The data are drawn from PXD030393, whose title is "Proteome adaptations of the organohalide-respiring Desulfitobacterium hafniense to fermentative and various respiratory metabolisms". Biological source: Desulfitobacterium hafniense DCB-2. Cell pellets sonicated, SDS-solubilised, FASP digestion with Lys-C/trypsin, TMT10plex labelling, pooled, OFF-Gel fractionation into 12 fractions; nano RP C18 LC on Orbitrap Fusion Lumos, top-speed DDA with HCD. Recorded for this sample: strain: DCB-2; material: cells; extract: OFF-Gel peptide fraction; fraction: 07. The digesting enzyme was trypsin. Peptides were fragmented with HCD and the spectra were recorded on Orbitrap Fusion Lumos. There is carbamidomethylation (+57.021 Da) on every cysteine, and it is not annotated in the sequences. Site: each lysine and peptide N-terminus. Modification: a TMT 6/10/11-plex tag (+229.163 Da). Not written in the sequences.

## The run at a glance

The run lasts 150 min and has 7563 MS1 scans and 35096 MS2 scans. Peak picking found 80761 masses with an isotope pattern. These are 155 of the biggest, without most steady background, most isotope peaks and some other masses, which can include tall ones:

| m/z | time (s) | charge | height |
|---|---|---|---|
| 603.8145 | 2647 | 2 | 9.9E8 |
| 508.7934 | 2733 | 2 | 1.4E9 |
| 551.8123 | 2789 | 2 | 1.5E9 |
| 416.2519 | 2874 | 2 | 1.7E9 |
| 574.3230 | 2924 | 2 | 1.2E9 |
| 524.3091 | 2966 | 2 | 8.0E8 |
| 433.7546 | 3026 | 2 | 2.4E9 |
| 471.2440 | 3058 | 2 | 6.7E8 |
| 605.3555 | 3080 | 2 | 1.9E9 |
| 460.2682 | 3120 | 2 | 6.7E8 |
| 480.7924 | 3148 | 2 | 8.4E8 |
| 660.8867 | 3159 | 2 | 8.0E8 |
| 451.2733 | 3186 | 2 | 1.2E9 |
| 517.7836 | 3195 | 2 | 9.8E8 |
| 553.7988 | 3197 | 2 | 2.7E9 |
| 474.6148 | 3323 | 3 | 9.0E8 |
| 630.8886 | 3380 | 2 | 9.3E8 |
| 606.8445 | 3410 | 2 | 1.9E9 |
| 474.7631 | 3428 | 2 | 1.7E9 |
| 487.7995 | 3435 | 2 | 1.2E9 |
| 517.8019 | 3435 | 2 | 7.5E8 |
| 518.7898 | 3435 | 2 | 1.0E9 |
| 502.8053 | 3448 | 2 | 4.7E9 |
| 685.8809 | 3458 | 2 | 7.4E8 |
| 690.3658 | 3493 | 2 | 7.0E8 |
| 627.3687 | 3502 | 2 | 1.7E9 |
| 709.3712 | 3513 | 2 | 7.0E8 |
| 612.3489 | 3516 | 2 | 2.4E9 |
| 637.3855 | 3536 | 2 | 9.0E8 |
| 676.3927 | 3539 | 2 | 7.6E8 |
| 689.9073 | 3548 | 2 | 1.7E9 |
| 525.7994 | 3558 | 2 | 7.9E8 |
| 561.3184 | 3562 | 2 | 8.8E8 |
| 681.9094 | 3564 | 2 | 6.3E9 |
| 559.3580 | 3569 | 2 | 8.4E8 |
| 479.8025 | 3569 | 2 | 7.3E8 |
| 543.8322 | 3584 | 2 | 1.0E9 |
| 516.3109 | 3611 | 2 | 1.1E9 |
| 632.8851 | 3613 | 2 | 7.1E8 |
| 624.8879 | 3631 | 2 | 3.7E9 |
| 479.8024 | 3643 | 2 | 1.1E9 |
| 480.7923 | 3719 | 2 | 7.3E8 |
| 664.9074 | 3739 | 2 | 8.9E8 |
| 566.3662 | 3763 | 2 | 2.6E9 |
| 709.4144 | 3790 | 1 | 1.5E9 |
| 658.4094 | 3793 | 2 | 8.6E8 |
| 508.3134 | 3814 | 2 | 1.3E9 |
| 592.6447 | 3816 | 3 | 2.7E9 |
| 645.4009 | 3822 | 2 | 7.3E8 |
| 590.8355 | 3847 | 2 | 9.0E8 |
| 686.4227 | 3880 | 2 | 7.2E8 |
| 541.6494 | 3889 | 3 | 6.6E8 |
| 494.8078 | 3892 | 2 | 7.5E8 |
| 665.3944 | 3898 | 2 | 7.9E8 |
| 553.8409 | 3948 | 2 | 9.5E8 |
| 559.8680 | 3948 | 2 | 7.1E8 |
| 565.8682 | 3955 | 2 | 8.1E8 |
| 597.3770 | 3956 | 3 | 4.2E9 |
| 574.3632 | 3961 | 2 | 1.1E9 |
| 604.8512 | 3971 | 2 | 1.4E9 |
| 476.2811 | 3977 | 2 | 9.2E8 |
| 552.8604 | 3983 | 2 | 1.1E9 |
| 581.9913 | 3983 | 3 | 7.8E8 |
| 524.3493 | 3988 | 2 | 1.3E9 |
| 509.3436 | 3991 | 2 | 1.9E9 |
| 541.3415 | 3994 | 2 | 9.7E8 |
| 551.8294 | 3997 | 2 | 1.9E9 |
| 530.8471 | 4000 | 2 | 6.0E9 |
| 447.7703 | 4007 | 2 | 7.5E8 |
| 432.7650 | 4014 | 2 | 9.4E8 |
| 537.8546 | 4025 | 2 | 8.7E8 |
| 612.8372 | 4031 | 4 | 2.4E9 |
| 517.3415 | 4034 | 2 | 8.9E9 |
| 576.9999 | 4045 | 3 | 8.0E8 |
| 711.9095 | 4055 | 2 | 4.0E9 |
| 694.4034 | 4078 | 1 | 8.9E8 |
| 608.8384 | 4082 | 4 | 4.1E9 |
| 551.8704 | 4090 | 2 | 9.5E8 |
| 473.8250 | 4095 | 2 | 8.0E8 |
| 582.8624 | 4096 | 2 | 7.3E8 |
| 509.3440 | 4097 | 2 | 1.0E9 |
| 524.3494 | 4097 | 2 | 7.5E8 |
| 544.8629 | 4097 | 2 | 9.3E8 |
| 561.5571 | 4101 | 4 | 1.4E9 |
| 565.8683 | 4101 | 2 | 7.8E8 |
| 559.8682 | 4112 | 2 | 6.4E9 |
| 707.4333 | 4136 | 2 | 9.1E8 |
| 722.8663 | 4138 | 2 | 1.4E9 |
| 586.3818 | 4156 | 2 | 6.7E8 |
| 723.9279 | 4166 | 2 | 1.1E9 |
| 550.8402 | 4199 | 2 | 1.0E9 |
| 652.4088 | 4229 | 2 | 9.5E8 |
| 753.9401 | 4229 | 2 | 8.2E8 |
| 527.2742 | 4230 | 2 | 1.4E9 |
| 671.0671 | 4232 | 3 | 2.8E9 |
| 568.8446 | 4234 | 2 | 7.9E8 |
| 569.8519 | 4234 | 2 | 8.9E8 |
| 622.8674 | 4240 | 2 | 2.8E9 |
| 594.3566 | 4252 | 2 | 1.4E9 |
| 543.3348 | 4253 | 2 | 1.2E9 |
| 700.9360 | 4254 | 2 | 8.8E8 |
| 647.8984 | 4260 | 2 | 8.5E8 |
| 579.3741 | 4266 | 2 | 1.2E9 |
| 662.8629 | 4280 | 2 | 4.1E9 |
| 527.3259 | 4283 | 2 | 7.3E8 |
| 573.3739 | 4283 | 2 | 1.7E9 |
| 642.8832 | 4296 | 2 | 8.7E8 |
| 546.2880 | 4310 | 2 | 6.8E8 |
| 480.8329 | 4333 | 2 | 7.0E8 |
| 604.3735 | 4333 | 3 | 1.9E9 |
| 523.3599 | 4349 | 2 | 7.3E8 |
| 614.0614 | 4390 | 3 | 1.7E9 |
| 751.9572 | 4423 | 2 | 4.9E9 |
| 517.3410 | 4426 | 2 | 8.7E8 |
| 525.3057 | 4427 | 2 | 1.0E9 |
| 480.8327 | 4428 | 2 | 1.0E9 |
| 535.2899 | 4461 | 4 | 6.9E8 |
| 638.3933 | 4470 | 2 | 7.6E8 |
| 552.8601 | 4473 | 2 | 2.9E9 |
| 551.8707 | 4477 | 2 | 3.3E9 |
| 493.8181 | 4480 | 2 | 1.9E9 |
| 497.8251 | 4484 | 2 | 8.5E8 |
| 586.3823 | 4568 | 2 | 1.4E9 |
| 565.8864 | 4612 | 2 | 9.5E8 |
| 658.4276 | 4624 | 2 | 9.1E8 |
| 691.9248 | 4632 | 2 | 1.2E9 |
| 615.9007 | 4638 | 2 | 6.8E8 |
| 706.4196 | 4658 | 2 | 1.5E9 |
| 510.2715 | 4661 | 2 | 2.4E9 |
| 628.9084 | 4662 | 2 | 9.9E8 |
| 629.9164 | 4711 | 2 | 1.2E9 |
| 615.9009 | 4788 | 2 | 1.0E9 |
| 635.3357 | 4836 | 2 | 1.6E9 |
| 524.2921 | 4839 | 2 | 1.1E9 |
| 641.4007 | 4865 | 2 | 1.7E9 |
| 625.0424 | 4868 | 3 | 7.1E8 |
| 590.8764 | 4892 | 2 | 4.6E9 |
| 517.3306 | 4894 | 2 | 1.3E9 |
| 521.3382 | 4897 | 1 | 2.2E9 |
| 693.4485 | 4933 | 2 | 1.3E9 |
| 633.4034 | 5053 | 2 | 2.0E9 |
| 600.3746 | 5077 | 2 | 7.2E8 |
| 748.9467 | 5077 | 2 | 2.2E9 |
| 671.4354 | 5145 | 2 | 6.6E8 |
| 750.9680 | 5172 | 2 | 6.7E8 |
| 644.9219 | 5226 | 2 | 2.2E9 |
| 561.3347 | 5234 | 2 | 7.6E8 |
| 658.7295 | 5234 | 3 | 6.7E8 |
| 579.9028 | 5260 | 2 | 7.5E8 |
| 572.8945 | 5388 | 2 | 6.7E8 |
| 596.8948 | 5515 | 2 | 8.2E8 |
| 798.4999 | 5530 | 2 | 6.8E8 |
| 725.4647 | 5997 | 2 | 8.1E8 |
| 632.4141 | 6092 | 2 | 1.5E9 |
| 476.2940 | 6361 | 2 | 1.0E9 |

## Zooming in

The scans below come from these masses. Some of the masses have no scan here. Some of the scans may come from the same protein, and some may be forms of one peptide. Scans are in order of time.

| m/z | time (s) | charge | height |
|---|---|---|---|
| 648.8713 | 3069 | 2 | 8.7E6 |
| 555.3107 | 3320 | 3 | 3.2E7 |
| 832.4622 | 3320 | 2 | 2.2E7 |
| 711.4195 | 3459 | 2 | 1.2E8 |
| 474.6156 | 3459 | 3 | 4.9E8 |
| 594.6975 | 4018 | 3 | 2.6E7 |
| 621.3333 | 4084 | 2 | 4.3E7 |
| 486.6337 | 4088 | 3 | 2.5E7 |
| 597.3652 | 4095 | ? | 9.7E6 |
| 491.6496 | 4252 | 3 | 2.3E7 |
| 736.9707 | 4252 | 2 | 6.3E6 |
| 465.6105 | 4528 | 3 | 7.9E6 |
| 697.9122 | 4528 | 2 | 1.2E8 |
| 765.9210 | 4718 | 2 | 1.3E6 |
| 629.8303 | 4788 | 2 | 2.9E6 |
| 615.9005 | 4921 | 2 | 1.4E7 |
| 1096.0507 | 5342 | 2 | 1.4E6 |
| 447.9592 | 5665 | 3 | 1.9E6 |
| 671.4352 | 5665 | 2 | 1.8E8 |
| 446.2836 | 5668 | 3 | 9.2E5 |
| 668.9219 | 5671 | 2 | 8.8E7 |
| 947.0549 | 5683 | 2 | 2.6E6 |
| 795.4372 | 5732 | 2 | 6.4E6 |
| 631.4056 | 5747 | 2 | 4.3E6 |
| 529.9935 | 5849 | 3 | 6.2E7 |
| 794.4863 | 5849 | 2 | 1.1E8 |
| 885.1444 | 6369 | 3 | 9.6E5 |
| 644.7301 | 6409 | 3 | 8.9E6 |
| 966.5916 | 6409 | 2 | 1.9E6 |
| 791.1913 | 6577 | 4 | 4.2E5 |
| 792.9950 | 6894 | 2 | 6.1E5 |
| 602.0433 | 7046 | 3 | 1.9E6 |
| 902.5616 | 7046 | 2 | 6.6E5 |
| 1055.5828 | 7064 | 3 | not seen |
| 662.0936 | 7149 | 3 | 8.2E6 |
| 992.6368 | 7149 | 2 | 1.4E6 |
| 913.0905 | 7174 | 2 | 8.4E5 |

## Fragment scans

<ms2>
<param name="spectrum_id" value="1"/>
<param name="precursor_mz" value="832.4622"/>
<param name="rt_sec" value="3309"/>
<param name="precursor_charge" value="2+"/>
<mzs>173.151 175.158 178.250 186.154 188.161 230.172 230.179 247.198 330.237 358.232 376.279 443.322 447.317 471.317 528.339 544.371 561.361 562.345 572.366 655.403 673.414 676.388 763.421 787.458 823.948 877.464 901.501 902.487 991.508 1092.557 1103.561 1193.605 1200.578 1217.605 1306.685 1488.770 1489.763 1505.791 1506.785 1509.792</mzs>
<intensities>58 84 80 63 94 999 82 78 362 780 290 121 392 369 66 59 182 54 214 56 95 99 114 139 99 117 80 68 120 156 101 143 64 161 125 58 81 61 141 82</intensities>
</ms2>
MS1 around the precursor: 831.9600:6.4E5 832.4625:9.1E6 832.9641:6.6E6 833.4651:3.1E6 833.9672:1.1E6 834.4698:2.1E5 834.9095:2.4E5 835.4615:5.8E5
Identified fragments: 376.28 y(1); 447.32 y(2); 561.36 y(3); 676.39 y(4); 763.42 y(5); 877.46 y(6); 991.51 y(7); 1092.56 y(8); 1193.61 y(9); 1306.69 y(10); 358.23 b(1); 471.32 b(2); 572.37 b(3); 673.41 b(4); 787.46 b(5); 901.50 b(6); 1103.56 b(8); 1217.61 b(9); 655.40 b(4)-H2O; 1200.58 b(9)-NH3; 330.24 a(1); 443.32 a(2); 544.37 a(3); 823.95 p-NH3²⁺; 230.17 intact tag
Peptide: QLTTNNSN[Deamidated]NAK - 50%; alternatively QLTTNNSNN[Deamidated]AK - 45%

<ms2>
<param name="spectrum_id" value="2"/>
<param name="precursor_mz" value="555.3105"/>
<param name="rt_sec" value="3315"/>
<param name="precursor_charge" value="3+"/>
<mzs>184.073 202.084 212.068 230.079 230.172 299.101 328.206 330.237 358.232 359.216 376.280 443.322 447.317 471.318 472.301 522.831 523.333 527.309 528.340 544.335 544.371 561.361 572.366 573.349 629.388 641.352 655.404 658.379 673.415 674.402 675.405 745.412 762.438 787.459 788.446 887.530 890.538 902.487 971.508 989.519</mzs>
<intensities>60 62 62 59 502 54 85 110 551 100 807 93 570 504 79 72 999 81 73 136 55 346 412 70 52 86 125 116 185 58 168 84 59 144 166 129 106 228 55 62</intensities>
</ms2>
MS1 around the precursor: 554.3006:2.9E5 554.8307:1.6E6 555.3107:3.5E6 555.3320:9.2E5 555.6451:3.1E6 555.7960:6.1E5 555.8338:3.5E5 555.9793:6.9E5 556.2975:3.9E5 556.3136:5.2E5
Identified fragments: 376.28 y(1); 447.32 y(2); 561.36 y(3); 675.41 y(4); 762.44 y(5); 358.23 b(1); 471.32 b(2); 572.37 b(3); 673.42 b(4); 787.46 b(5); 902.49 b(6); 989.52 b(7); 544.34 y(3)-NH3; 658.38 y(4)-NH3; 745.41 y(5)-NH3; 655.40 b(4)-H2O; 971.51 b(7)-H2O; 330.24 a(1); 443.32 a(2); 544.37 a(3); 184.07 internal SN-H2O; 202.08 internal SN; 230.08 internal NN[Deamidated]; 230.17 intact tag
Peptide: QLTTNN[Deamidated]SNNAK - 55%; alternatively QLTTN[Deamidated]NSNNAK - 40%

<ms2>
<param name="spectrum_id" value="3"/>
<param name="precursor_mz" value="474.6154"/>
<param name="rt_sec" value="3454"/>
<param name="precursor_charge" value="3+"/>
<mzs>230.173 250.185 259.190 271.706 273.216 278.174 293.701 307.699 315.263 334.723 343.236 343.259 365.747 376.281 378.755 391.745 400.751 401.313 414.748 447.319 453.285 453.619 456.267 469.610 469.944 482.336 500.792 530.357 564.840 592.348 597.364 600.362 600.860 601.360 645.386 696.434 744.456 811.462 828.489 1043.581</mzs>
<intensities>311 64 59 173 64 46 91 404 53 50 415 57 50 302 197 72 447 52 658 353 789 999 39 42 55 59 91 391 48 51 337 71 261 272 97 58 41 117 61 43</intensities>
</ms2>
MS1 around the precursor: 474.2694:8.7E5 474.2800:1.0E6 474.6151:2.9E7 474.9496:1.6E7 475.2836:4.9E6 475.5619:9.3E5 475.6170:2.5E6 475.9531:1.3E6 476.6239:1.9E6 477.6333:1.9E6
Identified fragments: 376.28 y(1); 447.32 y(2); 343.26 b(1); 250.19 b(2)²⁺; 307.70 b(3)²⁺; 828.49 b(5); 414.75 b(5)²⁺; 530.36 y(3)-CH4SO; 645.39 y(4)-CH4SO; 744.46 y(5)-CH4SO; 482.34 b(2)-NH3; 597.36 b(3)-NH3; 696.43 b(4)-NH3; 811.46 b(5)-NH3; 315.26 a(1); 453.29 p-CH4SO³⁺; 230.17 intact tag; 453.62 p-CH4SO³⁺+i
Peptide: IRDVDM[Oxidation]AK - 99%

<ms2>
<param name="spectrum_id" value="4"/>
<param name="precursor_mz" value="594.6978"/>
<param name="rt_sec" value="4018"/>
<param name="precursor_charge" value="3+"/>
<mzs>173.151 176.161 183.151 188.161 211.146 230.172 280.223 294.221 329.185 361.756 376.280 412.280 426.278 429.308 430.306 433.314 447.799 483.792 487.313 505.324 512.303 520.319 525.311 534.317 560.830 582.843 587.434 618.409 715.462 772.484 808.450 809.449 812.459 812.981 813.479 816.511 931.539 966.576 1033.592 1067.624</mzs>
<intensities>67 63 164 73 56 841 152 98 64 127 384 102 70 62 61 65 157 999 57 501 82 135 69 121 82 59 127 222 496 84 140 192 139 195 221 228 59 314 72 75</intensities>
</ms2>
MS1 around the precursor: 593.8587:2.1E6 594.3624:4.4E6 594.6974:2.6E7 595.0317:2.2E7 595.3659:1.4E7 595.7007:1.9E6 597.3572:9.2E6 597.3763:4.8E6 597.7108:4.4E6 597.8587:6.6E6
Identified fragments: 376.28 y(1); 505.32 y(2); 618.41 y(3); 715.46 y(4); 816.51 y(5); 931.54 y(6); 587.43 b(1); 294.22 b(1)²⁺; 426.28 b(3)²⁺; 966.58 b(4); 483.79 b(4)²⁺; 1067.62 b(5); 534.32 b(5)²⁺; 582.84 b(6)²⁺; 487.31 y(2)-H2O; 525.31 b(5)-H2O²⁺; 183.15 internal PI-CO; 211.15 internal PI; 230.17 intact tag
Peptide: KYTDTPIEK - 99%

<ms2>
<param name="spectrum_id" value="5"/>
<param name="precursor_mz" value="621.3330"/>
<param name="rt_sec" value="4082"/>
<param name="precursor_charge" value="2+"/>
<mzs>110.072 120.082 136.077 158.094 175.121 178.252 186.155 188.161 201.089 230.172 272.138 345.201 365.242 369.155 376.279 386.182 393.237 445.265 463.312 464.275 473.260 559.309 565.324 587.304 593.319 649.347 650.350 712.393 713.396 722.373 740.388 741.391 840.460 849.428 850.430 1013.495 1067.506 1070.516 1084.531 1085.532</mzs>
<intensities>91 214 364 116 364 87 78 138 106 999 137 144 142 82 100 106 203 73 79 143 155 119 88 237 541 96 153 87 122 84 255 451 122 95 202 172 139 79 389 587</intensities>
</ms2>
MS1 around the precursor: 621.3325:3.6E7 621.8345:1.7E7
Identified fragments: 175.12 y(1); 649.35 y(5); 849.43 y(7); 393.24 b(1); 464.28 b(2); 593.32 b(3); 740.39 b(4); 158.09 y(1)-NH3; 272.14 y(2)-NH3; 386.18 y(3)-NH3; 722.37 b(4)-H2O; 365.24 a(1); 565.32 a(3); 712.39 a(4); 120.08 immonium F; 136.08 immonium Y; 230.17 intact tag
Peptide: YAEFVNNR - 99%

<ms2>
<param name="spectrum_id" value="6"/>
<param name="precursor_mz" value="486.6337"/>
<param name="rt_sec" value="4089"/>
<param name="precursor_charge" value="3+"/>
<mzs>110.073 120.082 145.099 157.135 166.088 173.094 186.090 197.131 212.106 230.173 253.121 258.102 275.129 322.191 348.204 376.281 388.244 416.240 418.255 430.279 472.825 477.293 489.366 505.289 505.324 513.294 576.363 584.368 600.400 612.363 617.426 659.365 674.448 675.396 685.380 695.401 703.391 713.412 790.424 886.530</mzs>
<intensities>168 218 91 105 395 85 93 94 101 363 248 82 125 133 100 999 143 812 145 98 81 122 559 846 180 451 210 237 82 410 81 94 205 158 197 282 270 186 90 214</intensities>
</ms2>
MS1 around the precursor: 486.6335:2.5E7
Identified fragments: 376.28 y(1); 489.37 y(2); 617.43 y(3); 674.45 y(4); 416.24 b(2); 513.29 b(3); 612.36 b(4); 713.41 b(5); 600.40 y(3)-NH3; 695.40 b(5)-H2O; 388.24 a(2); 584.37 a(4); 145.10 internal TA-CO; 173.09 internal TA; 186.09 internal GQ; 197.13 internal PV; 230.17 intact tag
Peptide: GEPVTAGQLK - 99%

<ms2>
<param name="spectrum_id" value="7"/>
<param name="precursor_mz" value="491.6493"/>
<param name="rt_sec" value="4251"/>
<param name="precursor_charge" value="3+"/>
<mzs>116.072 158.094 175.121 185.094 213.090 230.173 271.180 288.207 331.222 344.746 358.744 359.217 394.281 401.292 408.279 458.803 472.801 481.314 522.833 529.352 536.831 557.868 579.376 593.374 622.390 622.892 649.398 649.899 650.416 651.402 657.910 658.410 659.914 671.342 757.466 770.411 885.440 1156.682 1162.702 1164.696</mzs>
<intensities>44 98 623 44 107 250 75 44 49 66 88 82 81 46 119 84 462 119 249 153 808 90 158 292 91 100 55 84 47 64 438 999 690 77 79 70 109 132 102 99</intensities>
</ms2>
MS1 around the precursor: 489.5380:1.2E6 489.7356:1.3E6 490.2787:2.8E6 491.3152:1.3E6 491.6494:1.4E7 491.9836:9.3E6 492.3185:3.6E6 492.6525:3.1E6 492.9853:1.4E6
Identified fragments: 175.12 y(1); 288.21 y(2); 401.29 y(3); 529.35 y(4); 757.47 y(6); 557.87 y(7)²⁺; 359.22 b(1); 358.74 b(2)²⁺; 408.28 b(3)²⁺; 472.80 b(4)²⁺; 536.83 b(5)²⁺; 593.37 b(6)²⁺; 158.09 y(1)-NH3; 271.18 y(2)-NH3; 331.22 a(1); 230.17 intact tag
Peptide: EKVEQLIR - 99%

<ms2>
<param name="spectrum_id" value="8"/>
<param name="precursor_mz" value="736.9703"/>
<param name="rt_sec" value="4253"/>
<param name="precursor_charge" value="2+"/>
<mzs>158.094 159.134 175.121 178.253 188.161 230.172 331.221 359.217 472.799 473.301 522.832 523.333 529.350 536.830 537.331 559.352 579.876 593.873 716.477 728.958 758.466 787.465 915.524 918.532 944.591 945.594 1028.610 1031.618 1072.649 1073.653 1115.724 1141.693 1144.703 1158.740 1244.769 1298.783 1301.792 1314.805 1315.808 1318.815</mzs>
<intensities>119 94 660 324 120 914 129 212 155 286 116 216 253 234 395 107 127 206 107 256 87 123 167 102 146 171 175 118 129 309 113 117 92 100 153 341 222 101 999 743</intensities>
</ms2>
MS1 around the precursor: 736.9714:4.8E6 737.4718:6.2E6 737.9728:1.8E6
Same neutral mass as scan 7, at another charge and at about the same time. The peaks in common include scan 7's b(1), b(4)²⁺, b(5)²⁺, y(1) and y(4).
Identified fragments: 175.12 y(1); 529.35 y(4); 359.22 b(1); 716.48 b(2); 944.59 b(4); 472.80 b(4)²⁺; 1072.65 b(5); 536.83 b(5)²⁺; 158.09 y(1)-NH3; 331.22 a(1); 230.17 intact tag; 945.59 b(4)+i
Peptide: EKVEQLIR - 98%

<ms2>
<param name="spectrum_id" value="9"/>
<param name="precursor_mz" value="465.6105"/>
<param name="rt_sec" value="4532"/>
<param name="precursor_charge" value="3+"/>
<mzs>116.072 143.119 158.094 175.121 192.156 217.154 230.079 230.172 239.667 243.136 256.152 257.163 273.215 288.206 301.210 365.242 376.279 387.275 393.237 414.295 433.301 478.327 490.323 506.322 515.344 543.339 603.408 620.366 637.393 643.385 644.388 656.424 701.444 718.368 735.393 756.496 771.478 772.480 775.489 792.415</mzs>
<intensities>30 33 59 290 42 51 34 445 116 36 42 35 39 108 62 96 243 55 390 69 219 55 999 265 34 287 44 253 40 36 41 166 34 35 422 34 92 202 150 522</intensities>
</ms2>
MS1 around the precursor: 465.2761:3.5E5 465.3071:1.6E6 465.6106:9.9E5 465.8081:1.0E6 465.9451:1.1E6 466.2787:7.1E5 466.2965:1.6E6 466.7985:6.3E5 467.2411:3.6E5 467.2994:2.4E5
Identified fragments: 376.28 y(1); 433.30 y(2); 217.15 y(2)²⁺; 490.32 y(3); 603.41 y(4); 393.24 b(1); 506.32 b(2); 620.37 b(3); 735.39 b(4); 792.42 b(5); 718.37 b(4)-NH3; 365.24 a(1); 478.33 a(2); 230.08 internal ND; 230.17 intact tag
Peptide: YINDGLGGK - 99%

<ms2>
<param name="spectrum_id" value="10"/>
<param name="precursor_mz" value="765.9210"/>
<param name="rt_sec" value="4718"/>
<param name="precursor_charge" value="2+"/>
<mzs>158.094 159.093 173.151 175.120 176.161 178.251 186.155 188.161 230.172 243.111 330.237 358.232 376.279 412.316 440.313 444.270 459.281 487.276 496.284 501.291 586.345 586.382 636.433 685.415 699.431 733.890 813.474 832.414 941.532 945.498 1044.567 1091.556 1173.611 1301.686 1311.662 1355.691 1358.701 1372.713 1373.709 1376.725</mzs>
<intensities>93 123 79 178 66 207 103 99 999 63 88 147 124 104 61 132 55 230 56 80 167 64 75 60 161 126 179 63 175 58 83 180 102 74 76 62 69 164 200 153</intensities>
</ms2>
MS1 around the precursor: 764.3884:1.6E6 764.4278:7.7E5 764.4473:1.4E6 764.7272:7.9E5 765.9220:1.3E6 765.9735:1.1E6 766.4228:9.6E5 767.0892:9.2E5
Identified fragments: 175.12 y(1); 832.41 y(7); 945.50 y(8); 1044.57 y(9); 1173.61 y(10); 358.23 b(1); 487.28 b(2); 586.35 b(3); 699.43 b(4); 813.47 b(5); 941.53 b(6); 158.09 y(1)-NH3; 330.24 a(1); 459.28 a(2); 159.09 immonium W; 230.17 intact tag
Peptide: QEVLNQWATGR - 99%

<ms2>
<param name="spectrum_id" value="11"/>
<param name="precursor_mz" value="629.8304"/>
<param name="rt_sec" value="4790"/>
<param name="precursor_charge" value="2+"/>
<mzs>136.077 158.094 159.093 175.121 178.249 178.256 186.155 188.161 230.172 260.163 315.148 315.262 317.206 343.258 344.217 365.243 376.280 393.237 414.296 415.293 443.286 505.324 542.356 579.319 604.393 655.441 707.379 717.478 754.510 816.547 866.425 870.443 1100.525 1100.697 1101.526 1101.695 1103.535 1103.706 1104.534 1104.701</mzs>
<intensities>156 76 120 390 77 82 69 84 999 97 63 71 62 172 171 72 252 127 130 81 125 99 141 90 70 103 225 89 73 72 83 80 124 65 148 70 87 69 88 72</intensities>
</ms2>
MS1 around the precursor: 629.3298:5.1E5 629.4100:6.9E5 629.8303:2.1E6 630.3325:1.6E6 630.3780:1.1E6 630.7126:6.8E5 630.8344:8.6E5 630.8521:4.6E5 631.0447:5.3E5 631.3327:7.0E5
Identified fragments: 175.12 y(1); 866.43 y(6); 393.24 b(1); 579.32 b(2); 707.38 b(3); 870.44 b(4); 158.09 y(1)-NH3; 365.24 a(1); 136.08 immonium Y; 159.09 immonium W; 230.17 intact tag
Peptide: YWQYVDR - 98%

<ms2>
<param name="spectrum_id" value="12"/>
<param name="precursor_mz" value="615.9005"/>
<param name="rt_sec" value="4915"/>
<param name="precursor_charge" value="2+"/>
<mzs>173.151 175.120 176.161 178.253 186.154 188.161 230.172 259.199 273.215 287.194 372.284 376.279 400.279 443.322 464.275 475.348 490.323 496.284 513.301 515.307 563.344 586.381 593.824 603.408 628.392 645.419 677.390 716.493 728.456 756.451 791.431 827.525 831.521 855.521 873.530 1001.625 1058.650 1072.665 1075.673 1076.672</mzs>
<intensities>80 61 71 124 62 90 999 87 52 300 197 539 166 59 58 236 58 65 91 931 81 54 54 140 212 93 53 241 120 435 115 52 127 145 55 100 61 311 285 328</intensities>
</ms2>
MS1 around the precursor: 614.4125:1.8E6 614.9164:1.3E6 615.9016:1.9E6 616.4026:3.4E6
Identified fragments: 376.28 y(1); 475.35 y(2); 603.41 y(3); 716.49 y(4); 831.52 y(5); 287.19 b(1); 400.28 b(2); 515.31 b(3); 628.39 b(4); 756.45 b(5); 855.52 b(6); 586.38 y(3)-NH3; 259.20 a(1); 372.28 a(2); 728.46 a(5); 827.53 a(6); 230.17 intact tag
Peptide: GIDLQVK - 99%

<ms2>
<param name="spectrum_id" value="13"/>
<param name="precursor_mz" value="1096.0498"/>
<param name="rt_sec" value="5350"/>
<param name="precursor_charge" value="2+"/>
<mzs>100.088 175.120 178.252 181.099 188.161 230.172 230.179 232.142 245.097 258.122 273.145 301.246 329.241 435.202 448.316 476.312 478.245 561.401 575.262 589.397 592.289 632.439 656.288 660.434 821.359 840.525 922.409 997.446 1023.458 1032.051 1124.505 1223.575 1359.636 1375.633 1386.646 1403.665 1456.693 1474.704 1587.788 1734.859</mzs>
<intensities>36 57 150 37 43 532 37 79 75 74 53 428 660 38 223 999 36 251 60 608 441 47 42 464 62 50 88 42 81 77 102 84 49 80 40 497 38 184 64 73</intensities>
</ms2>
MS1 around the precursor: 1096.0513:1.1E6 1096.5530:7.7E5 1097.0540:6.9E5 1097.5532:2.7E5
Identified fragments: 175.12 y(1); 232.14 y(2); 656.29 y(5); 329.24 b(1); 476.31 b(2); 589.40 b(3); 660.43 b(4); 478.25 y(4)-CH4SO; 592.29 y(5)-CH4SO; 821.36 y(7)-CH4SO; 922.41 y(8)-CH4SO; 1023.46 y(9)-CH4SO; 1124.51 y(10)-CH4SO; 1223.58 y(11)-CH4SO; 840.53 b(6)-CH4SO; 301.25 a(1); 448.32 a(2); 561.40 a(3); 632.44 a(4); 245.10 internal PM[Oxidation]; 230.17 intact tag
Peptide: VFIAPM[Oxidation]VTTTNDNYM[Oxidation]GR - 90%

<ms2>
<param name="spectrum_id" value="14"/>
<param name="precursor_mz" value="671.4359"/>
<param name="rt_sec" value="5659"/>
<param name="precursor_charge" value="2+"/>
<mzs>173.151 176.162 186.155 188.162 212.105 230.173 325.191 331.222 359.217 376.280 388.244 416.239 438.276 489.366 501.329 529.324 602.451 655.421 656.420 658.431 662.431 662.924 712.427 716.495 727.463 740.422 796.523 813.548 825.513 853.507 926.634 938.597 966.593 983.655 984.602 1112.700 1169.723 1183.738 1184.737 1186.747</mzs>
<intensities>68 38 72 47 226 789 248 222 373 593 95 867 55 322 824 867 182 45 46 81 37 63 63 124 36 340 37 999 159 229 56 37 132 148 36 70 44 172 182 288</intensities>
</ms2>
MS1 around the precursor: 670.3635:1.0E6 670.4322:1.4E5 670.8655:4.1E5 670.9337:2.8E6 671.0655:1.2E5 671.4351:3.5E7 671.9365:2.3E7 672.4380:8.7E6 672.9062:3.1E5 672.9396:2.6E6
Identified fragments: 376.28 y(1); 489.37 y(2); 602.45 y(3); 716.50 y(4); 813.55 y(5); 926.63 y(6); 983.66 y(7); 359.22 b(1); 416.24 b(2); 529.32 b(3); 740.42 b(5); 853.51 b(6); 966.59 b(7); 796.52 y(5)-NH3; 331.22 a(1); 388.24 a(2); 501.33 a(3); 712.43 a(5); 825.51 a(6); 938.60 a(7); 662.43 p-H2O²⁺; 662.92 p-NH3²⁺; 212.11 internal PN; 325.19 internal LPN; 438.28 internal LPNL; 230.17 intact tag
Peptide: EGLPNLLK - 99%

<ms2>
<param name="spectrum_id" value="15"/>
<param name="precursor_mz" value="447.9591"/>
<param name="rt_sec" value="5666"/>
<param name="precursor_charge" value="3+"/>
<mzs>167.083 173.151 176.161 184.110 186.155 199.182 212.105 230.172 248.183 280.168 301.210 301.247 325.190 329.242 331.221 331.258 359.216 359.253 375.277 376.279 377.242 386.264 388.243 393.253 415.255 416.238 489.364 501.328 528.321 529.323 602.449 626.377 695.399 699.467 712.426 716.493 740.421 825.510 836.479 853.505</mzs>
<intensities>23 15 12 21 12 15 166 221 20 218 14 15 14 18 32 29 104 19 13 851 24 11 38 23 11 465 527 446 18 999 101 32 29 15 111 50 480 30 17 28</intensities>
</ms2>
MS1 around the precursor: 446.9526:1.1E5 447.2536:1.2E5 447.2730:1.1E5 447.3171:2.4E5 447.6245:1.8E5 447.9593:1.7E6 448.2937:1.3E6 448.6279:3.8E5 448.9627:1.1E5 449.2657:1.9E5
The same neutral mass as scan 14, in a different charge state and at about the same time. Recurring here: that scan's b(2), b(3), b(5), b(6), y(1), y(2), y(3) and y(4).
Identified fragments: 376.28 y(1); 489.36 y(2); 602.45 y(3); 716.49 y(4); 359.22 b(1); 416.24 b(2); 529.32 b(3); 626.38 b(4); 740.42 b(5); 853.51 b(6); 359.25 y(1)-NH3; 699.47 y(4)-NH3; 836.48 b(6)-NH3; 331.22 a(1); 388.24 a(2); 501.33 a(3); 712.43 a(5); 825.51 a(6); 184.11 internal PN-CO; 212.11 internal PN; 325.19 internal LPN; 230.17 intact tag
Peptide: EGLPNLLK - 99%

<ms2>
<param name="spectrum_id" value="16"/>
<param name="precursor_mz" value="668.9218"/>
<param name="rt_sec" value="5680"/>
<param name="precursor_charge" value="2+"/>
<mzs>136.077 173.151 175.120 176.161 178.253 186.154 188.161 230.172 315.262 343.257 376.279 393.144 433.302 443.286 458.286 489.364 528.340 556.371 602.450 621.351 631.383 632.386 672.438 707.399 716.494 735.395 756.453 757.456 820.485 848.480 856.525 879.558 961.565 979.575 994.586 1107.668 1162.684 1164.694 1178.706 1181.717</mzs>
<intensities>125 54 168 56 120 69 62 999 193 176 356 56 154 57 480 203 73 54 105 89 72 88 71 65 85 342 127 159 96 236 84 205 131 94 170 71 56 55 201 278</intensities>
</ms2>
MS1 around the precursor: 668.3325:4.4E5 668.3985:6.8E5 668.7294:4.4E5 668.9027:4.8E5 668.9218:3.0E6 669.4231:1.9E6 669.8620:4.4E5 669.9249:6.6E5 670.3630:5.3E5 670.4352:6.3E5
Identified fragments: 376.28 y(1); 489.36 y(2); 602.45 y(3); 716.49 y(4); 879.56 y(5); 994.59 y(6); 343.26 b(1); 458.29 b(2); 621.35 b(3); 735.40 b(4); 848.48 b(5); 961.57 b(6); 315.26 a(1); 707.40 a(4); 820.49 a(5); 393.14 internal DYN; 136.08 immonium Y; 230.17 intact tag
Peptide: IDYNLLK - 99%

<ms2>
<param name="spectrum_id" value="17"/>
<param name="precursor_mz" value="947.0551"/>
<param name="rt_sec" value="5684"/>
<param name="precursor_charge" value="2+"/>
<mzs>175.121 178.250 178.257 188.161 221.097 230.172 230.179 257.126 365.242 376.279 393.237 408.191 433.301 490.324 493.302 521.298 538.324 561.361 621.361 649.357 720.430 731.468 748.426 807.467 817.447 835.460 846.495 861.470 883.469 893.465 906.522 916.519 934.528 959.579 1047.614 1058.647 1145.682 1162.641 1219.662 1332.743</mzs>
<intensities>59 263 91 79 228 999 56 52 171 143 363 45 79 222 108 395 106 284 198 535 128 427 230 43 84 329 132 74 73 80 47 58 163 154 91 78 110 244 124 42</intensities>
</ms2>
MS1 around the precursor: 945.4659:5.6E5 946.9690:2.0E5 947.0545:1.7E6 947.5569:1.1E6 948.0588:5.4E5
Identified fragments: 376.28 y(1); 433.30 y(2); 490.32 y(3); 561.36 y(4); 731.47 y(6); 846.50 y(7); 959.58 y(8); 1058.65 y(9); 1145.68 y(10); 393.24 b(1); 521.30 b(2); 649.36 b(3); 748.43 b(4); 835.46 b(5); 934.53 b(6); 1047.61 b(7); 1162.64 b(8); 1219.66 b(9); 1332.74 b(10); 817.45 b(5)-H2O; 916.52 b(6)-H2O; 365.24 a(1); 493.30 a(2); 621.36 a(3); 720.43 a(4); 807.47 a(5); 257.13 internal QQ; 230.17 intact tag
Peptide: YQQVSVLDGIAGGK - 99%

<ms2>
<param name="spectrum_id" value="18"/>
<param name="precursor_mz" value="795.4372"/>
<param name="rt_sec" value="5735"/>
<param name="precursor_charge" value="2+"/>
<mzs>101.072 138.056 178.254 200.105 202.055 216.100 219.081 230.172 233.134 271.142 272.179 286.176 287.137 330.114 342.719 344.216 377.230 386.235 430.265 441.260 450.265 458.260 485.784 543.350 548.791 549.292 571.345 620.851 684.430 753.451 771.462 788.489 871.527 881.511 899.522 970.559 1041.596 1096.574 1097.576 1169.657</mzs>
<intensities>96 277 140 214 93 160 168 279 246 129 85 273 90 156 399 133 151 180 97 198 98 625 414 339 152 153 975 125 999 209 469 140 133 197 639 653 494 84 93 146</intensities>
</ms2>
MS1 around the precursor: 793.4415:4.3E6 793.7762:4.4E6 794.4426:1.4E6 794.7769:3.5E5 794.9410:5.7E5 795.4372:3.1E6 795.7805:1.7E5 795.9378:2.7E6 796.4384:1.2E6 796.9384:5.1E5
Identified fragments: 344.22 b(1); 458.26 b(2); 571.35 b(3); 684.43 b(4); 771.46 b(5); 899.52 b(6); 970.56 b(7); 1041.60 b(8); 1169.66 b(9); 286.18 y(3)-CH4SO; 753.45 b(5)-H2O; 881.51 b(6)-H2O; 430.27 a(2); 543.35 a(3); 871.53 a(6); 200.11 internal QA; 216.10 internal SQ; 219.08 internal AM[Oxidation]; 271.14 internal QAA; 287.14 internal SQA; 101.07 immonium Q; 230.17 intact tag
Peptide: NNILSQAAQAM[Oxidation]LA - 99%

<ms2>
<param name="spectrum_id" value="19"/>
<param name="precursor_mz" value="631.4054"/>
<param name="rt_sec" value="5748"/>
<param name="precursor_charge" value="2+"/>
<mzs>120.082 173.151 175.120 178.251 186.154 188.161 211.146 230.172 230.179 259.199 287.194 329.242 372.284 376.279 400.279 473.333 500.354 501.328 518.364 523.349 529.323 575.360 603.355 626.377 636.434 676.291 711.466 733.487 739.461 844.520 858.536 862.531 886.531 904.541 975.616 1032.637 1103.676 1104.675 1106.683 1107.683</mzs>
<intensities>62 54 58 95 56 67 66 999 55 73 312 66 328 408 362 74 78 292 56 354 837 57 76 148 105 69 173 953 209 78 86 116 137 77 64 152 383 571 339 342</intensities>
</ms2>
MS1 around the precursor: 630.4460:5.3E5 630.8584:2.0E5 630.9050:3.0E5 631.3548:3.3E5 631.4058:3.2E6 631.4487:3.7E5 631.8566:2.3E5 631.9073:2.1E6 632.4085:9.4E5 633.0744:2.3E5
Identified fragments: 376.28 y(1); 523.35 y(2); 636.43 y(3); 733.49 y(4); 862.53 y(5); 975.62 y(6); 287.19 b(1); 400.28 b(2); 529.32 b(3); 626.38 b(4); 739.46 b(5); 886.53 b(6); 844.52 y(5)-H2O; 259.20 a(1); 372.28 a(2); 501.33 a(3); 711.47 a(5); 858.54 a(6); 211.15 internal PL; 120.08 immonium F; 230.17 intact tag
Peptide: GLEPLFK - 99%

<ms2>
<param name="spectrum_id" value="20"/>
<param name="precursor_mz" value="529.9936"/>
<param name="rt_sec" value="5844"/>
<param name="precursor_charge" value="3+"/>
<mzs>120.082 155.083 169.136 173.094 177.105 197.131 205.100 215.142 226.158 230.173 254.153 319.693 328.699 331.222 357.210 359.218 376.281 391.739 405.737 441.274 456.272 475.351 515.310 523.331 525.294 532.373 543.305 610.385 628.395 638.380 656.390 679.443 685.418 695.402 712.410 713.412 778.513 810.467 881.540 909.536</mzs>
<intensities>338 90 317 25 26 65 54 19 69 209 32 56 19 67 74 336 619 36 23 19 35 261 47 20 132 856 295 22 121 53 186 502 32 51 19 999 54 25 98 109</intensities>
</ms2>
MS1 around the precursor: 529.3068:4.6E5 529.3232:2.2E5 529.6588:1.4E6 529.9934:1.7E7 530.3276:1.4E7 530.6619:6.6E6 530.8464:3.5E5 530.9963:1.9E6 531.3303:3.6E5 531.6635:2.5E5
Identified fragments: 376.28 y(1); 475.35 y(2); 532.37 y(3); 679.44 y(4); 778.51 y(5); 359.22 b(1); 456.27 b(2); 543.31 b(3); 656.39 b(4); 713.41 b(5); 810.47 b(6); 909.54 b(7); 525.29 b(3)-H2O; 638.38 b(4)-H2O; 695.40 b(5)-H2O; 331.22 a(1); 515.31 a(3); 628.40 a(4); 685.42 a(5); 881.54 a(7); 155.08 internal GP; 169.14 internal PV-CO; 177.11 internal FG-CO; 197.13 internal PV; 205.10 internal FG; 254.15 internal GPV; 120.08 immonium F; 230.17 intact tag
Peptide: EPSLGPVFGVK - 99%

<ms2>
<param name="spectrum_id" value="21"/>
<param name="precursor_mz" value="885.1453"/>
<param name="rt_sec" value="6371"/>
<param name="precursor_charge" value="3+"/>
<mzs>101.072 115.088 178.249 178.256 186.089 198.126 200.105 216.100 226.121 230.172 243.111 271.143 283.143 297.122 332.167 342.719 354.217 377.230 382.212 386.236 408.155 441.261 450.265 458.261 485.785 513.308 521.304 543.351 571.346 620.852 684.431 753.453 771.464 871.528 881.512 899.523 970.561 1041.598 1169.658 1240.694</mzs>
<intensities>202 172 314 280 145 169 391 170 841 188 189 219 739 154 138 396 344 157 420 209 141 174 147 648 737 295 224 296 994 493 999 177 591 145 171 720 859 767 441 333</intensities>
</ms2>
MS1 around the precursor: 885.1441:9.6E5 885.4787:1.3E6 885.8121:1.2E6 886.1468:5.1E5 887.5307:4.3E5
Relative to scan 18, the neutral mass is about 1063.55 Da heavier. The peaks in common include scan 18's b(2), b(3), b(4), b(5), b(6), b(7), b(8) and b(9).
Identified fragments: 513.31 y(5); 458.26 b(2); 571.35 b(3); 684.43 b(4); 771.46 b(5); 899.52 b(6); 970.56 b(7); 1041.60 b(8); 1169.66 b(9); 1240.69 b(10); 753.45 b(5)-H2O; 881.51 b(6)-H2O; 543.35 a(3); 871.53 a(6); 186.09 internal AN; 198.13 internal QP-CO; 200.11 internal QA; 216.10 internal SQ; 226.12 internal QP; 243.11 internal NQ; 271.14 internal QAA; 283.14 internal PQG; 332.17 internal AM[Oxidation]L; 382.21 internal PQGV; 101.07 immonium Q; 230.17 intact tag
Peptide: NNILSQAAQAM[Oxidation]LAQANQQPQGVL - 90%

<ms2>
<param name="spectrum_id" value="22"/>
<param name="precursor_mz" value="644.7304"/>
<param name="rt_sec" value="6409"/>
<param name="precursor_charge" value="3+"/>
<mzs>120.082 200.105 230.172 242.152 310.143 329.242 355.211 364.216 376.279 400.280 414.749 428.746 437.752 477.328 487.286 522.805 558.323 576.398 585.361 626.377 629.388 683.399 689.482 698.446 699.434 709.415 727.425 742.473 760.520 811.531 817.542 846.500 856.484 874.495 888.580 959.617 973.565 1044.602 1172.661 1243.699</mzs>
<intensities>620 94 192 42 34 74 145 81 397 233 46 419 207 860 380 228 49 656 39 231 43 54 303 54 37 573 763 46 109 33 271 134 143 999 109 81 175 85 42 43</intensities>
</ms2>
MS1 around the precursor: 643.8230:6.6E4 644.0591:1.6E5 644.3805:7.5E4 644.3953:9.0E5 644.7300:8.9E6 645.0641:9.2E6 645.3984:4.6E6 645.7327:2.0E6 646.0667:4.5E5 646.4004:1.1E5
Identified fragments: 376.28 y(1); 477.33 y(2); 576.40 y(3); 689.48 y(4); 760.52 y(5); 817.54 y(6); 888.58 y(7); 959.62 y(8); 329.24 b(1); 400.28 b(2); 626.38 b(4); 727.43 b(5); 874.50 b(6); 973.57 b(7); 1044.60 b(8); 1172.66 b(10); 1243.70 b(11); 709.42 b(5)-H2O; 856.48 b(6)-H2O; 699.43 a(5); 846.50 a(6); 200.11 internal AAG; 242.15 internal VAA; 120.08 immonium F; 230.17 intact tag
Peptide: VAPETFVAAGALVTK - 99%

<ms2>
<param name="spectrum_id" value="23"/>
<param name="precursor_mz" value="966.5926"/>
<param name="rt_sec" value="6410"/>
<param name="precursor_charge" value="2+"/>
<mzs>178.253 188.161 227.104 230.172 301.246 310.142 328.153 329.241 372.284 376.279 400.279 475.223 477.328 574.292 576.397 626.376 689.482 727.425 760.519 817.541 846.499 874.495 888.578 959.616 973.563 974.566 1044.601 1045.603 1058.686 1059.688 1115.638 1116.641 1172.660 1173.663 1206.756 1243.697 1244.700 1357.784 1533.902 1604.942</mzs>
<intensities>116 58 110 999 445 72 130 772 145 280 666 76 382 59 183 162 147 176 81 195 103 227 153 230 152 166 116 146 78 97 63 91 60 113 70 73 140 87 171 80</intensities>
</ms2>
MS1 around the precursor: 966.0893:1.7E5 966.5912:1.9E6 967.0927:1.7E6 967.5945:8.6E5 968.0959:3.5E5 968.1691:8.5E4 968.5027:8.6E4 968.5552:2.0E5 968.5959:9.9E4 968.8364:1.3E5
The same neutral mass as scan 22, at another charge and at about the same time. Recurring here: scan 22's y(1), y(2), y(3), y(4), y(5), y(6), y(7) and y(8).
Identified fragments: 376.28 y(1); 477.33 y(2); 576.40 y(3); 689.48 y(4); 760.52 y(5); 817.54 y(6); 888.58 y(7); 959.62 y(8); 1058.69 y(9); 329.24 b(1); 400.28 b(2); 626.38 b(4); 727.43 b(5); 874.50 b(6); 973.56 b(7); 1044.60 b(8); 1115.64 b(9); 1172.66 b(10); 1243.70 b(11); 301.25 a(1); 372.28 a(2); 846.50 a(6); 227.10 internal PE; 310.14 internal PET-H2O; 328.15 internal PET; 475.22 internal PETF; 574.29 internal PETFV; 230.17 intact tag; 974.57 b(7)+i; 1045.60 b(8)+i; 1059.69 y(9)+i
Peptide: VAPETFVAAGALVTK - 99%

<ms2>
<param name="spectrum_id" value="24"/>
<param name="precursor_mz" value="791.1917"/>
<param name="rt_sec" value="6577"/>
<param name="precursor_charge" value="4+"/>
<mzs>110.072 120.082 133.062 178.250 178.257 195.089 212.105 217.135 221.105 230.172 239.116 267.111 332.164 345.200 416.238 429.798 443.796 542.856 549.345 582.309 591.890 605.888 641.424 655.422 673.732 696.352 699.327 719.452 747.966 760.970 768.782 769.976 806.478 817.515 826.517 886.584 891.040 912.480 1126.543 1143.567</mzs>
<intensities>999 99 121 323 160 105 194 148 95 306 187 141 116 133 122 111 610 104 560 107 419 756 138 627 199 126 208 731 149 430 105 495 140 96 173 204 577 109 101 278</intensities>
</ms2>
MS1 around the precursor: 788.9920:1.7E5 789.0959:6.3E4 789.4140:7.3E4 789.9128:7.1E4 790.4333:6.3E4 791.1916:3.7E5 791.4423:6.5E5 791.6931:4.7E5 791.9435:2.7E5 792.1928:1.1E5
Identified fragments: 133.06 y(1); 699.33 y(7); 1143.57 y(11); 345.20 b(1); 416.24 b(2); 886.58 b(4); 443.80 b(4)²⁺; 549.35 b(6)²⁺; 605.89 b(7)²⁺; 655.42 b(8)²⁺; 719.45 b(9)²⁺; 769.98 b(10)²⁺; 826.52 b(11)²⁺; 891.04 b(12)²⁺; 673.73 b(14)³⁺; 1126.54 y(11)-NH3; 760.97 b(10)-H2O²⁺; 817.52 b(11)-H2O²⁺; 195.09 internal HG; 212.11 internal PN; 221.11 internal HT-H2O; 239.12 internal HT; 267.11 internal EH; 332.16 internal PSF; 582.31 internal PSFIH; 110.07 immonium H; 120.08 immonium F; 230.17 intact tag
Peptide: DALKPNLVQTLEHTPSFIHGGPFAN - 99%

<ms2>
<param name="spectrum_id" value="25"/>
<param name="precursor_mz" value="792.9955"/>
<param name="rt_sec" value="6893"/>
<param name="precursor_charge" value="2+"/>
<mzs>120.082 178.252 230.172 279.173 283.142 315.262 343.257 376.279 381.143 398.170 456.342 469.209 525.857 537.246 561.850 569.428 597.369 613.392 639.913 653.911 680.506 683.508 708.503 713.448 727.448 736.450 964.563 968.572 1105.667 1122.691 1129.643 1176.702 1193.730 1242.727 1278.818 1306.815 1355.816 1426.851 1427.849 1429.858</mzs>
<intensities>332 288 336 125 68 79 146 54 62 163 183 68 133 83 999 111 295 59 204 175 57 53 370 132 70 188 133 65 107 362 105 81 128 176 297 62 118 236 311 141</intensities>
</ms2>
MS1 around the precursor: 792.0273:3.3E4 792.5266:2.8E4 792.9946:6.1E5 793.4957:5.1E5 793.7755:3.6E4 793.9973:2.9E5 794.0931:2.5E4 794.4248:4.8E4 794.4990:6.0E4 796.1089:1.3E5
Identified fragments: 279.17 y(2); 1129.64 y(10); 1242.73 y(11); 343.26 b(1); 456.34 b(2); 569.43 b(3); 1122.69 b(8); 561.85 b(8)²⁺; 1193.73 b(9); 597.37 b(9)²⁺; 1306.82 b(10); 653.91 b(10)²⁺; 727.45 b(11)²⁺; 708.50 b(4)-NH3; 1105.67 b(8)-NH3; 1176.70 b(9)-NH3; 315.26 a(1); 1278.82 a(10); 283.14 internal PGQ; 398.17 internal PGQD; 469.21 internal PGQDA; 120.08 immonium F; 230.17 intact tag
Peptide: LIIRPGQDAIFL - 99%

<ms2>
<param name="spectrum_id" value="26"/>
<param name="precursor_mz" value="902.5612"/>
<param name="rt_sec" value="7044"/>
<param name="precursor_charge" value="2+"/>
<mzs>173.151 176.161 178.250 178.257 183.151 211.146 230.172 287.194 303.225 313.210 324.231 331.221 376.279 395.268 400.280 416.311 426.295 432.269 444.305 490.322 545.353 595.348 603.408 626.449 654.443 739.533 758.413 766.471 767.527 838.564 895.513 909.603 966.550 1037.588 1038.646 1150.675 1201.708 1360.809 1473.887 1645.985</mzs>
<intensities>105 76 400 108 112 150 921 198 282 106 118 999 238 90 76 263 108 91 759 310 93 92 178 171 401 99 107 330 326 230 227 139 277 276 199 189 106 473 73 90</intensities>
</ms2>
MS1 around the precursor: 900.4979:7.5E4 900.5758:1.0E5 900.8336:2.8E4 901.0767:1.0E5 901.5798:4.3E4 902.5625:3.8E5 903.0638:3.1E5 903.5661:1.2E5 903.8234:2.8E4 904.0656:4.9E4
Identified fragments: 376.28 y(1); 490.32 y(2); 603.41 y(3); 766.47 y(4); 895.51 y(5); 966.55 y(6); 1037.59 y(7); 1150.68 y(8); 1360.81 y(10); 1473.89 y(11); 331.22 b(1); 444.31 b(2); 654.44 b(4); 767.53 b(5); 838.56 b(6); 909.60 b(7); 1038.65 b(8); 1201.71 b(9); 426.30 b(2)-H2O; 303.23 a(1); 416.31 a(2); 626.45 a(4); 739.53 a(5); 183.15 internal LP-CO; 211.15 internal LP; 324.23 internal LPL; 395.27 internal PLLA; 595.35 internal PLLAAE; 230.17 intact tag
Peptide: TLPLLAAEYLNK - 99%

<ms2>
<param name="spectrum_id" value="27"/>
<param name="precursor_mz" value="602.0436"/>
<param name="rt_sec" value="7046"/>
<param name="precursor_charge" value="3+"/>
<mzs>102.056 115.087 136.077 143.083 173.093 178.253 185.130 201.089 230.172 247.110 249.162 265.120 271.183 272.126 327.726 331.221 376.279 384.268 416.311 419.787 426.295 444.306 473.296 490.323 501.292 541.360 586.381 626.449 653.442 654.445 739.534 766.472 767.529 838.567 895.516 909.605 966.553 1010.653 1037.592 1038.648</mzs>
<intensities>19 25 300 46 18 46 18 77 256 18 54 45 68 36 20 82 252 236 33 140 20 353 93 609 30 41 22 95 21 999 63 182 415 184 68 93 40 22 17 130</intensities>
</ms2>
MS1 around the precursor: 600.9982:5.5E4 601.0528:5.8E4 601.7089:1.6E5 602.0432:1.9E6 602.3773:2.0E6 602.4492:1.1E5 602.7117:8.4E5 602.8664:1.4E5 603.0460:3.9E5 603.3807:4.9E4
The same neutral mass as scan 26, in a different charge state and at about the same time. Shared peaks include scan 26's b(7), b(8), y(1), y(2), y(4), y(5), y(6) and y(7).
Identified fragments: 376.28 y(1); 490.32 y(2); 766.47 y(4); 895.52 y(5); 966.55 y(6); 1037.59 y(7); 331.22 b(1); 444.31 b(2); 541.36 b(3); 654.45 b(4); 767.53 b(5); 838.57 b(6); 909.61 b(7); 1038.65 b(8); 473.30 y(2)-NH3; 586.38 y(3)-NH3; 426.30 b(2)-H2O; 416.31 a(2); 626.45 a(4); 739.53 a(5); 1010.65 a(8); 115.09 internal AA-CO; 143.08 internal AA; 173.09 internal AE-CO; 185.13 internal LA; 201.09 internal AE; 272.13 internal AAE; 102.06 immonium E; 136.08 immonium Y; 230.17 intact tag
Peptide: TLPLLAAEYLNK - 99%

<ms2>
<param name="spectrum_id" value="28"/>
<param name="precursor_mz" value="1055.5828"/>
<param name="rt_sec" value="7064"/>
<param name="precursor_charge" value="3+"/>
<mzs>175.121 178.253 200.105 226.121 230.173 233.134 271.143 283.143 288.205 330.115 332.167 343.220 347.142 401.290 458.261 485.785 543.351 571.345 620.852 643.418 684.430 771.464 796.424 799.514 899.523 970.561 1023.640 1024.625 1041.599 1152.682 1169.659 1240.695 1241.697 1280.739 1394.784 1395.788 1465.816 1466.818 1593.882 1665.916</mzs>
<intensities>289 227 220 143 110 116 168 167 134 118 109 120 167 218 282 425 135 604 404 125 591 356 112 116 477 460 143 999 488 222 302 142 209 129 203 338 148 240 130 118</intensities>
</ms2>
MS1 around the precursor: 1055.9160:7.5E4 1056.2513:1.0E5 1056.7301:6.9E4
Relative to scan 21, this peptide measures about 511.31 Da heavier. Shared peaks include that scan's b(3), b(4), b(5), b(6), b(7), b(8), b(9) and b(10). Shifted by that mass: that scan's y(5) to 1024.63 (y(9) here).
Identified fragments: 175.12 y(1); 288.21 y(2); 401.29 y(3); 643.42 y(5); 799.51 y(7); 1024.63 y(9); 1152.68 y(10); 1280.74 y(11); 1394.78 y(12); 1465.82 y(13); 1593.88 y(14); 458.26 b(2); 571.35 b(3); 684.43 b(4); 771.46 b(5); 899.52 b(6); 970.56 b(7); 1041.60 b(8); 1169.66 b(9); 1240.70 b(10); 543.35 a(3); 200.11 internal QA; 226.12 internal QP; 271.14 internal QAA; 283.14 internal PQG; 332.17 internal AM[Oxidation]L; 347.14 internal QAM[Oxidation]; 230.17 intact tag; 1241.70 b(10)+i; 1395.79 y(12)+i; 1466.82 y(13)+i
Peptide: NNILSQAAQAM[Oxidation]LAQANQQPQGVLQ[Deamidated]LLR - 98%

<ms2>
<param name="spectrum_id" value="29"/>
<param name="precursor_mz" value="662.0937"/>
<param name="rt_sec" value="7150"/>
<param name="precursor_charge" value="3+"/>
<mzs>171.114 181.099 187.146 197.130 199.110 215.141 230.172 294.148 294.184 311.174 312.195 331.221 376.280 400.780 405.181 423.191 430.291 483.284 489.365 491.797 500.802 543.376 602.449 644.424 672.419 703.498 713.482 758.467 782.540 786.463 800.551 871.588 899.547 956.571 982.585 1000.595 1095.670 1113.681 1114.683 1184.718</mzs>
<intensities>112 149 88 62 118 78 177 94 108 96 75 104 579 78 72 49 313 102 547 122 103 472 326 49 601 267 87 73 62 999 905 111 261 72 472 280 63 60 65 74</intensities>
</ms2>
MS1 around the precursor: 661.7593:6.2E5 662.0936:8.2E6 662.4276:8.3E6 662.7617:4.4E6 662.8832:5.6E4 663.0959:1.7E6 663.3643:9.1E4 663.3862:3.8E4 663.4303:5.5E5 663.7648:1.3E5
Identified fragments: 376.28 y(1); 489.37 y(2); 602.45 y(3); 703.50 y(4); 800.55 y(5); 400.78 y(5)²⁺; 871.59 y(6); 331.22 b(1); 430.29 b(2); 543.38 b(3); 672.42 b(4); 786.46 b(5); 899.55 b(6); 1000.60 b(7); 1113.68 b(8); 1184.72 b(9); 782.54 y(5)-H2O; 982.59 b(7)-H2O; 1095.67 b(8)-H2O; 644.42 a(4); 758.47 a(5); 171.11 internal PT-CO; 181.10 internal PT-H2O; 187.15 internal LT-CO; 197.13 internal LT-H2O; 199.11 internal PT; 215.14 internal LT; 294.18 internal PTL-H2O; 312.20 internal PTL; 230.17 intact tag; 1114.68 b(8)+i
Peptide: TVLENLTLAPTLIK - 99%

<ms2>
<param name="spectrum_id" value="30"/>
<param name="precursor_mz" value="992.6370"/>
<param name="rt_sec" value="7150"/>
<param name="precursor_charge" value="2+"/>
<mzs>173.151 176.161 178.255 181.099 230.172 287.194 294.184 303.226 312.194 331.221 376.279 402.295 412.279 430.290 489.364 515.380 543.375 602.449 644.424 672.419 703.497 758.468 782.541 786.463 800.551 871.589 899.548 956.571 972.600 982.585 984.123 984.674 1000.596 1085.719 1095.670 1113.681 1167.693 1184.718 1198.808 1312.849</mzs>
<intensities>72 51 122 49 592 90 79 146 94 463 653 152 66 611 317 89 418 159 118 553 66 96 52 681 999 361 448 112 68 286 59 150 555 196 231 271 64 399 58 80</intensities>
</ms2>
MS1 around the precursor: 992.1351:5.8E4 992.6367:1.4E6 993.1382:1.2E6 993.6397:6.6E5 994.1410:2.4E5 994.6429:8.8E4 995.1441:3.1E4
The same neutral mass as scan 29, in a different charge state and at about the same time. The peaks in common include scan 29's b(8), b(9), y(1), y(2), y(3), y(4), y(5) and y(6).
Identified fragments: 376.28 y(1); 489.36 y(2); 602.45 y(3); 703.50 y(4); 800.55 y(5); 871.59 y(6); 984.67 y(7); 1085.72 y(8); 1198.81 y(9); 1312.85 y(10); 331.22 b(1); 430.29 b(2); 543.38 b(3); 672.42 b(4); 786.46 b(5); 899.55 b(6); 1000.60 b(7); 1113.68 b(8); 1184.72 b(9); 782.54 y(5)-H2O; 412.28 b(2)-H2O; 982.59 b(7)-H2O; 1095.67 b(8)-H2O; 1167.69 b(9)-NH3; 303.23 a(1); 402.30 a(2); 515.38 a(3); 644.42 a(4); 758.47 a(5); 972.60 a(7); 984.12 p-NH3²⁺; 294.18 internal PTL-H2O; 312.19 internal PTL; 230.17 intact tag
Peptide: TVLENLTLAPTLIK - 99%

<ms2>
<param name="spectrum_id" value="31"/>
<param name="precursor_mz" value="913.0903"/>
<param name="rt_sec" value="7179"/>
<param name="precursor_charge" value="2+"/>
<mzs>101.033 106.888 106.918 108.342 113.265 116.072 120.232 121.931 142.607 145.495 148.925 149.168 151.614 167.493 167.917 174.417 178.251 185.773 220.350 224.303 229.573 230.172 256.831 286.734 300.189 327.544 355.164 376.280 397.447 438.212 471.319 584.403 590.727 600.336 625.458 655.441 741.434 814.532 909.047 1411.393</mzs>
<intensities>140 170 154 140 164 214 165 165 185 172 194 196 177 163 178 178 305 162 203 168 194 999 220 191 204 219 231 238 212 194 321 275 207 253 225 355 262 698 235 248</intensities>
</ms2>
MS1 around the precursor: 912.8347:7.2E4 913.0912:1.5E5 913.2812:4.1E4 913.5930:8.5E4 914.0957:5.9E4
Identified fragments: no assignments
Peptide: unknown

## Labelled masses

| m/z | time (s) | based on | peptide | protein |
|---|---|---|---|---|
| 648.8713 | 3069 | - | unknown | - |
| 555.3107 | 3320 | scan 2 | QLTTNN[Deamidated]SNNAK (site uncertain) | Flagellin (B8FTV4) |
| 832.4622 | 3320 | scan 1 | QLTTNNSN[Deamidated]NAK (site uncertain) | Flagellin (B8FTV4) |
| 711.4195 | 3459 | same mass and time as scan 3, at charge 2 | IRDVDM[Oxidation]AK | Flagellin (B8FTV4) |
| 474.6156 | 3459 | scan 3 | IRDVDM[Oxidation]AK | Flagellin (B8FTV4) |
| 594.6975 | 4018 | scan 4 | KYTDTPIEK | Nitroreductase (B8G126) |
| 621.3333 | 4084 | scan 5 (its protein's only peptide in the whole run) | YAEFVNNR | Alkyl hydroperoxide reductase F subunit (B8FTZ5) (rests on one peptide) |
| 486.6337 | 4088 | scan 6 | GEPVTAGQLK | fhs2 |
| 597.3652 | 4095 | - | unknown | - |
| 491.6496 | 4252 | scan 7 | EKVEQLIR | Nitroreductase (B8G126) |
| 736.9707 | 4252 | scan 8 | EKVEQLIR | Nitroreductase (B8G126) |
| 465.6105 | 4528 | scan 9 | YINDGLGGK | fhs2 |
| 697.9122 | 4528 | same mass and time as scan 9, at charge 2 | YINDGLGGK | fhs2 |
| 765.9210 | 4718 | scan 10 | QEVLNQWATGR | glmE |
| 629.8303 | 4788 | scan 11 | YWQYVDR | glmE |
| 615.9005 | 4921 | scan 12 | GIDLQVK | ABC transporter related (B8FZM8) |
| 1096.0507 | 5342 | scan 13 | VFIAPM[Oxidation]VTTTNDNYM[Oxidation]GR | UDP-3-O-(3-hydroxymyristoyl)-like protein (B8FWK5) |
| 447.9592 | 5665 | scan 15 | EGLPNLLK | fhs2 |
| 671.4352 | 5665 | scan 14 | EGLPNLLK | fhs2 |
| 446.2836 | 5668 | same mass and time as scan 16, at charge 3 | IDYNLLK | fhs2 |
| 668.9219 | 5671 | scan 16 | IDYNLLK | fhs2 |
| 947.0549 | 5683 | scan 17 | YQQVSVLDGIAGGK | YdjI (B8G040) |
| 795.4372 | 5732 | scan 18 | NNILSQAAQAM[Oxidation]LA | Flagellin (B8FTV4) |
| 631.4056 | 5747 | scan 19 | GLEPLFK | glpK |
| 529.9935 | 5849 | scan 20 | EPSLGPVFGVK | fhs2 |
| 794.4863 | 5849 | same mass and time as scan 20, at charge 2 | EPSLGPVFGVK | fhs2 |
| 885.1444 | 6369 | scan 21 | NNILSQAAQAM[Oxidation]LAQANQQPQGVL | Flagellin (B8FTV4) |
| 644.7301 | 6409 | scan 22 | VAPETFVAAGALVTK | UDP-3-O-(3-hydroxymyristoyl)-like protein (B8FWK5) |
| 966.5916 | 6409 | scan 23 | VAPETFVAAGALVTK | UDP-3-O-(3-hydroxymyristoyl)-like protein (B8FWK5) |
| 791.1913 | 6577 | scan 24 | DALKPNLVQTLEHTPSFIHGGPFAN | fhs2 |
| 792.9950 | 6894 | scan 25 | LIIRPGQDAIFL | YdjI (B8G040) |
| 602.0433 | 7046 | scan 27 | TLPLLAAEYLNK | a variant or close relative of glmE |
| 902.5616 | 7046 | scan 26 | TLPLLAAEYLNK | a variant or close relative of glmE |
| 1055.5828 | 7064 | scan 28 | NNILSQAAQAM[Oxidation]LAQANQQPQGVLQ[Deamidated]LLR | Flagellin (B8FTV4) |
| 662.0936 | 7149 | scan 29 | TVLENLTLAPTLIK | ABC transporter related (B8FZM8) |
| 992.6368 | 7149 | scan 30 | TVLENLTLAPTLIK | ABC transporter related (B8FZM8) |
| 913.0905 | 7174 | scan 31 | unknown | - |

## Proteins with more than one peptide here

- Scans 1, 2, 3, 18, 21 and 28: 5 peptides of Flagellin (Dhaf_4189, B8FTV4). These scans cover residues 15-25, 344-351 and 359-385 of its 385 residues.
- Scans 4, 7 and 8: 2 peptides of Nitroreductase (Dhaf_1183, B8G126). These scans cover residues 15-31 of its 175 residues.
- Scans 6, 9, 14, 15, 16, 20 and 24: 6 peptides of Formate--tetrahydrofolate ligase 2 (fhs2, Q24ZZ8). These scans cover residues 42-48, 97-107, 178-186, 232-241, 252-276 and 357-364 of its 558 residues.
- Scans 10, 11, 26 and 27: 3 peptides of Glutamate mutase epsilon subunit (glmE, Q24SG9) or of its close relatives.
- Scans 12, 29 and 30: 2 peptides of ABC transporter related (Dhaf_1042, B8FZM8). These scans cover residues 19-25 and 93-106 of its 241 residues.
- Scans 13, 22 and 23: 2 peptides of UDP-3-O-(3-hydroxymyristoyl)-like protein (Dhaf_4502, B8FWK5). These scans cover residues 233-249 and 280-294 of its 322 residues.
- Scans 17 and 25: 2 peptides of YdjI (Dhaf_3078, B8G040). These scans cover residues 37-48 and 239-252 of its 330 residues.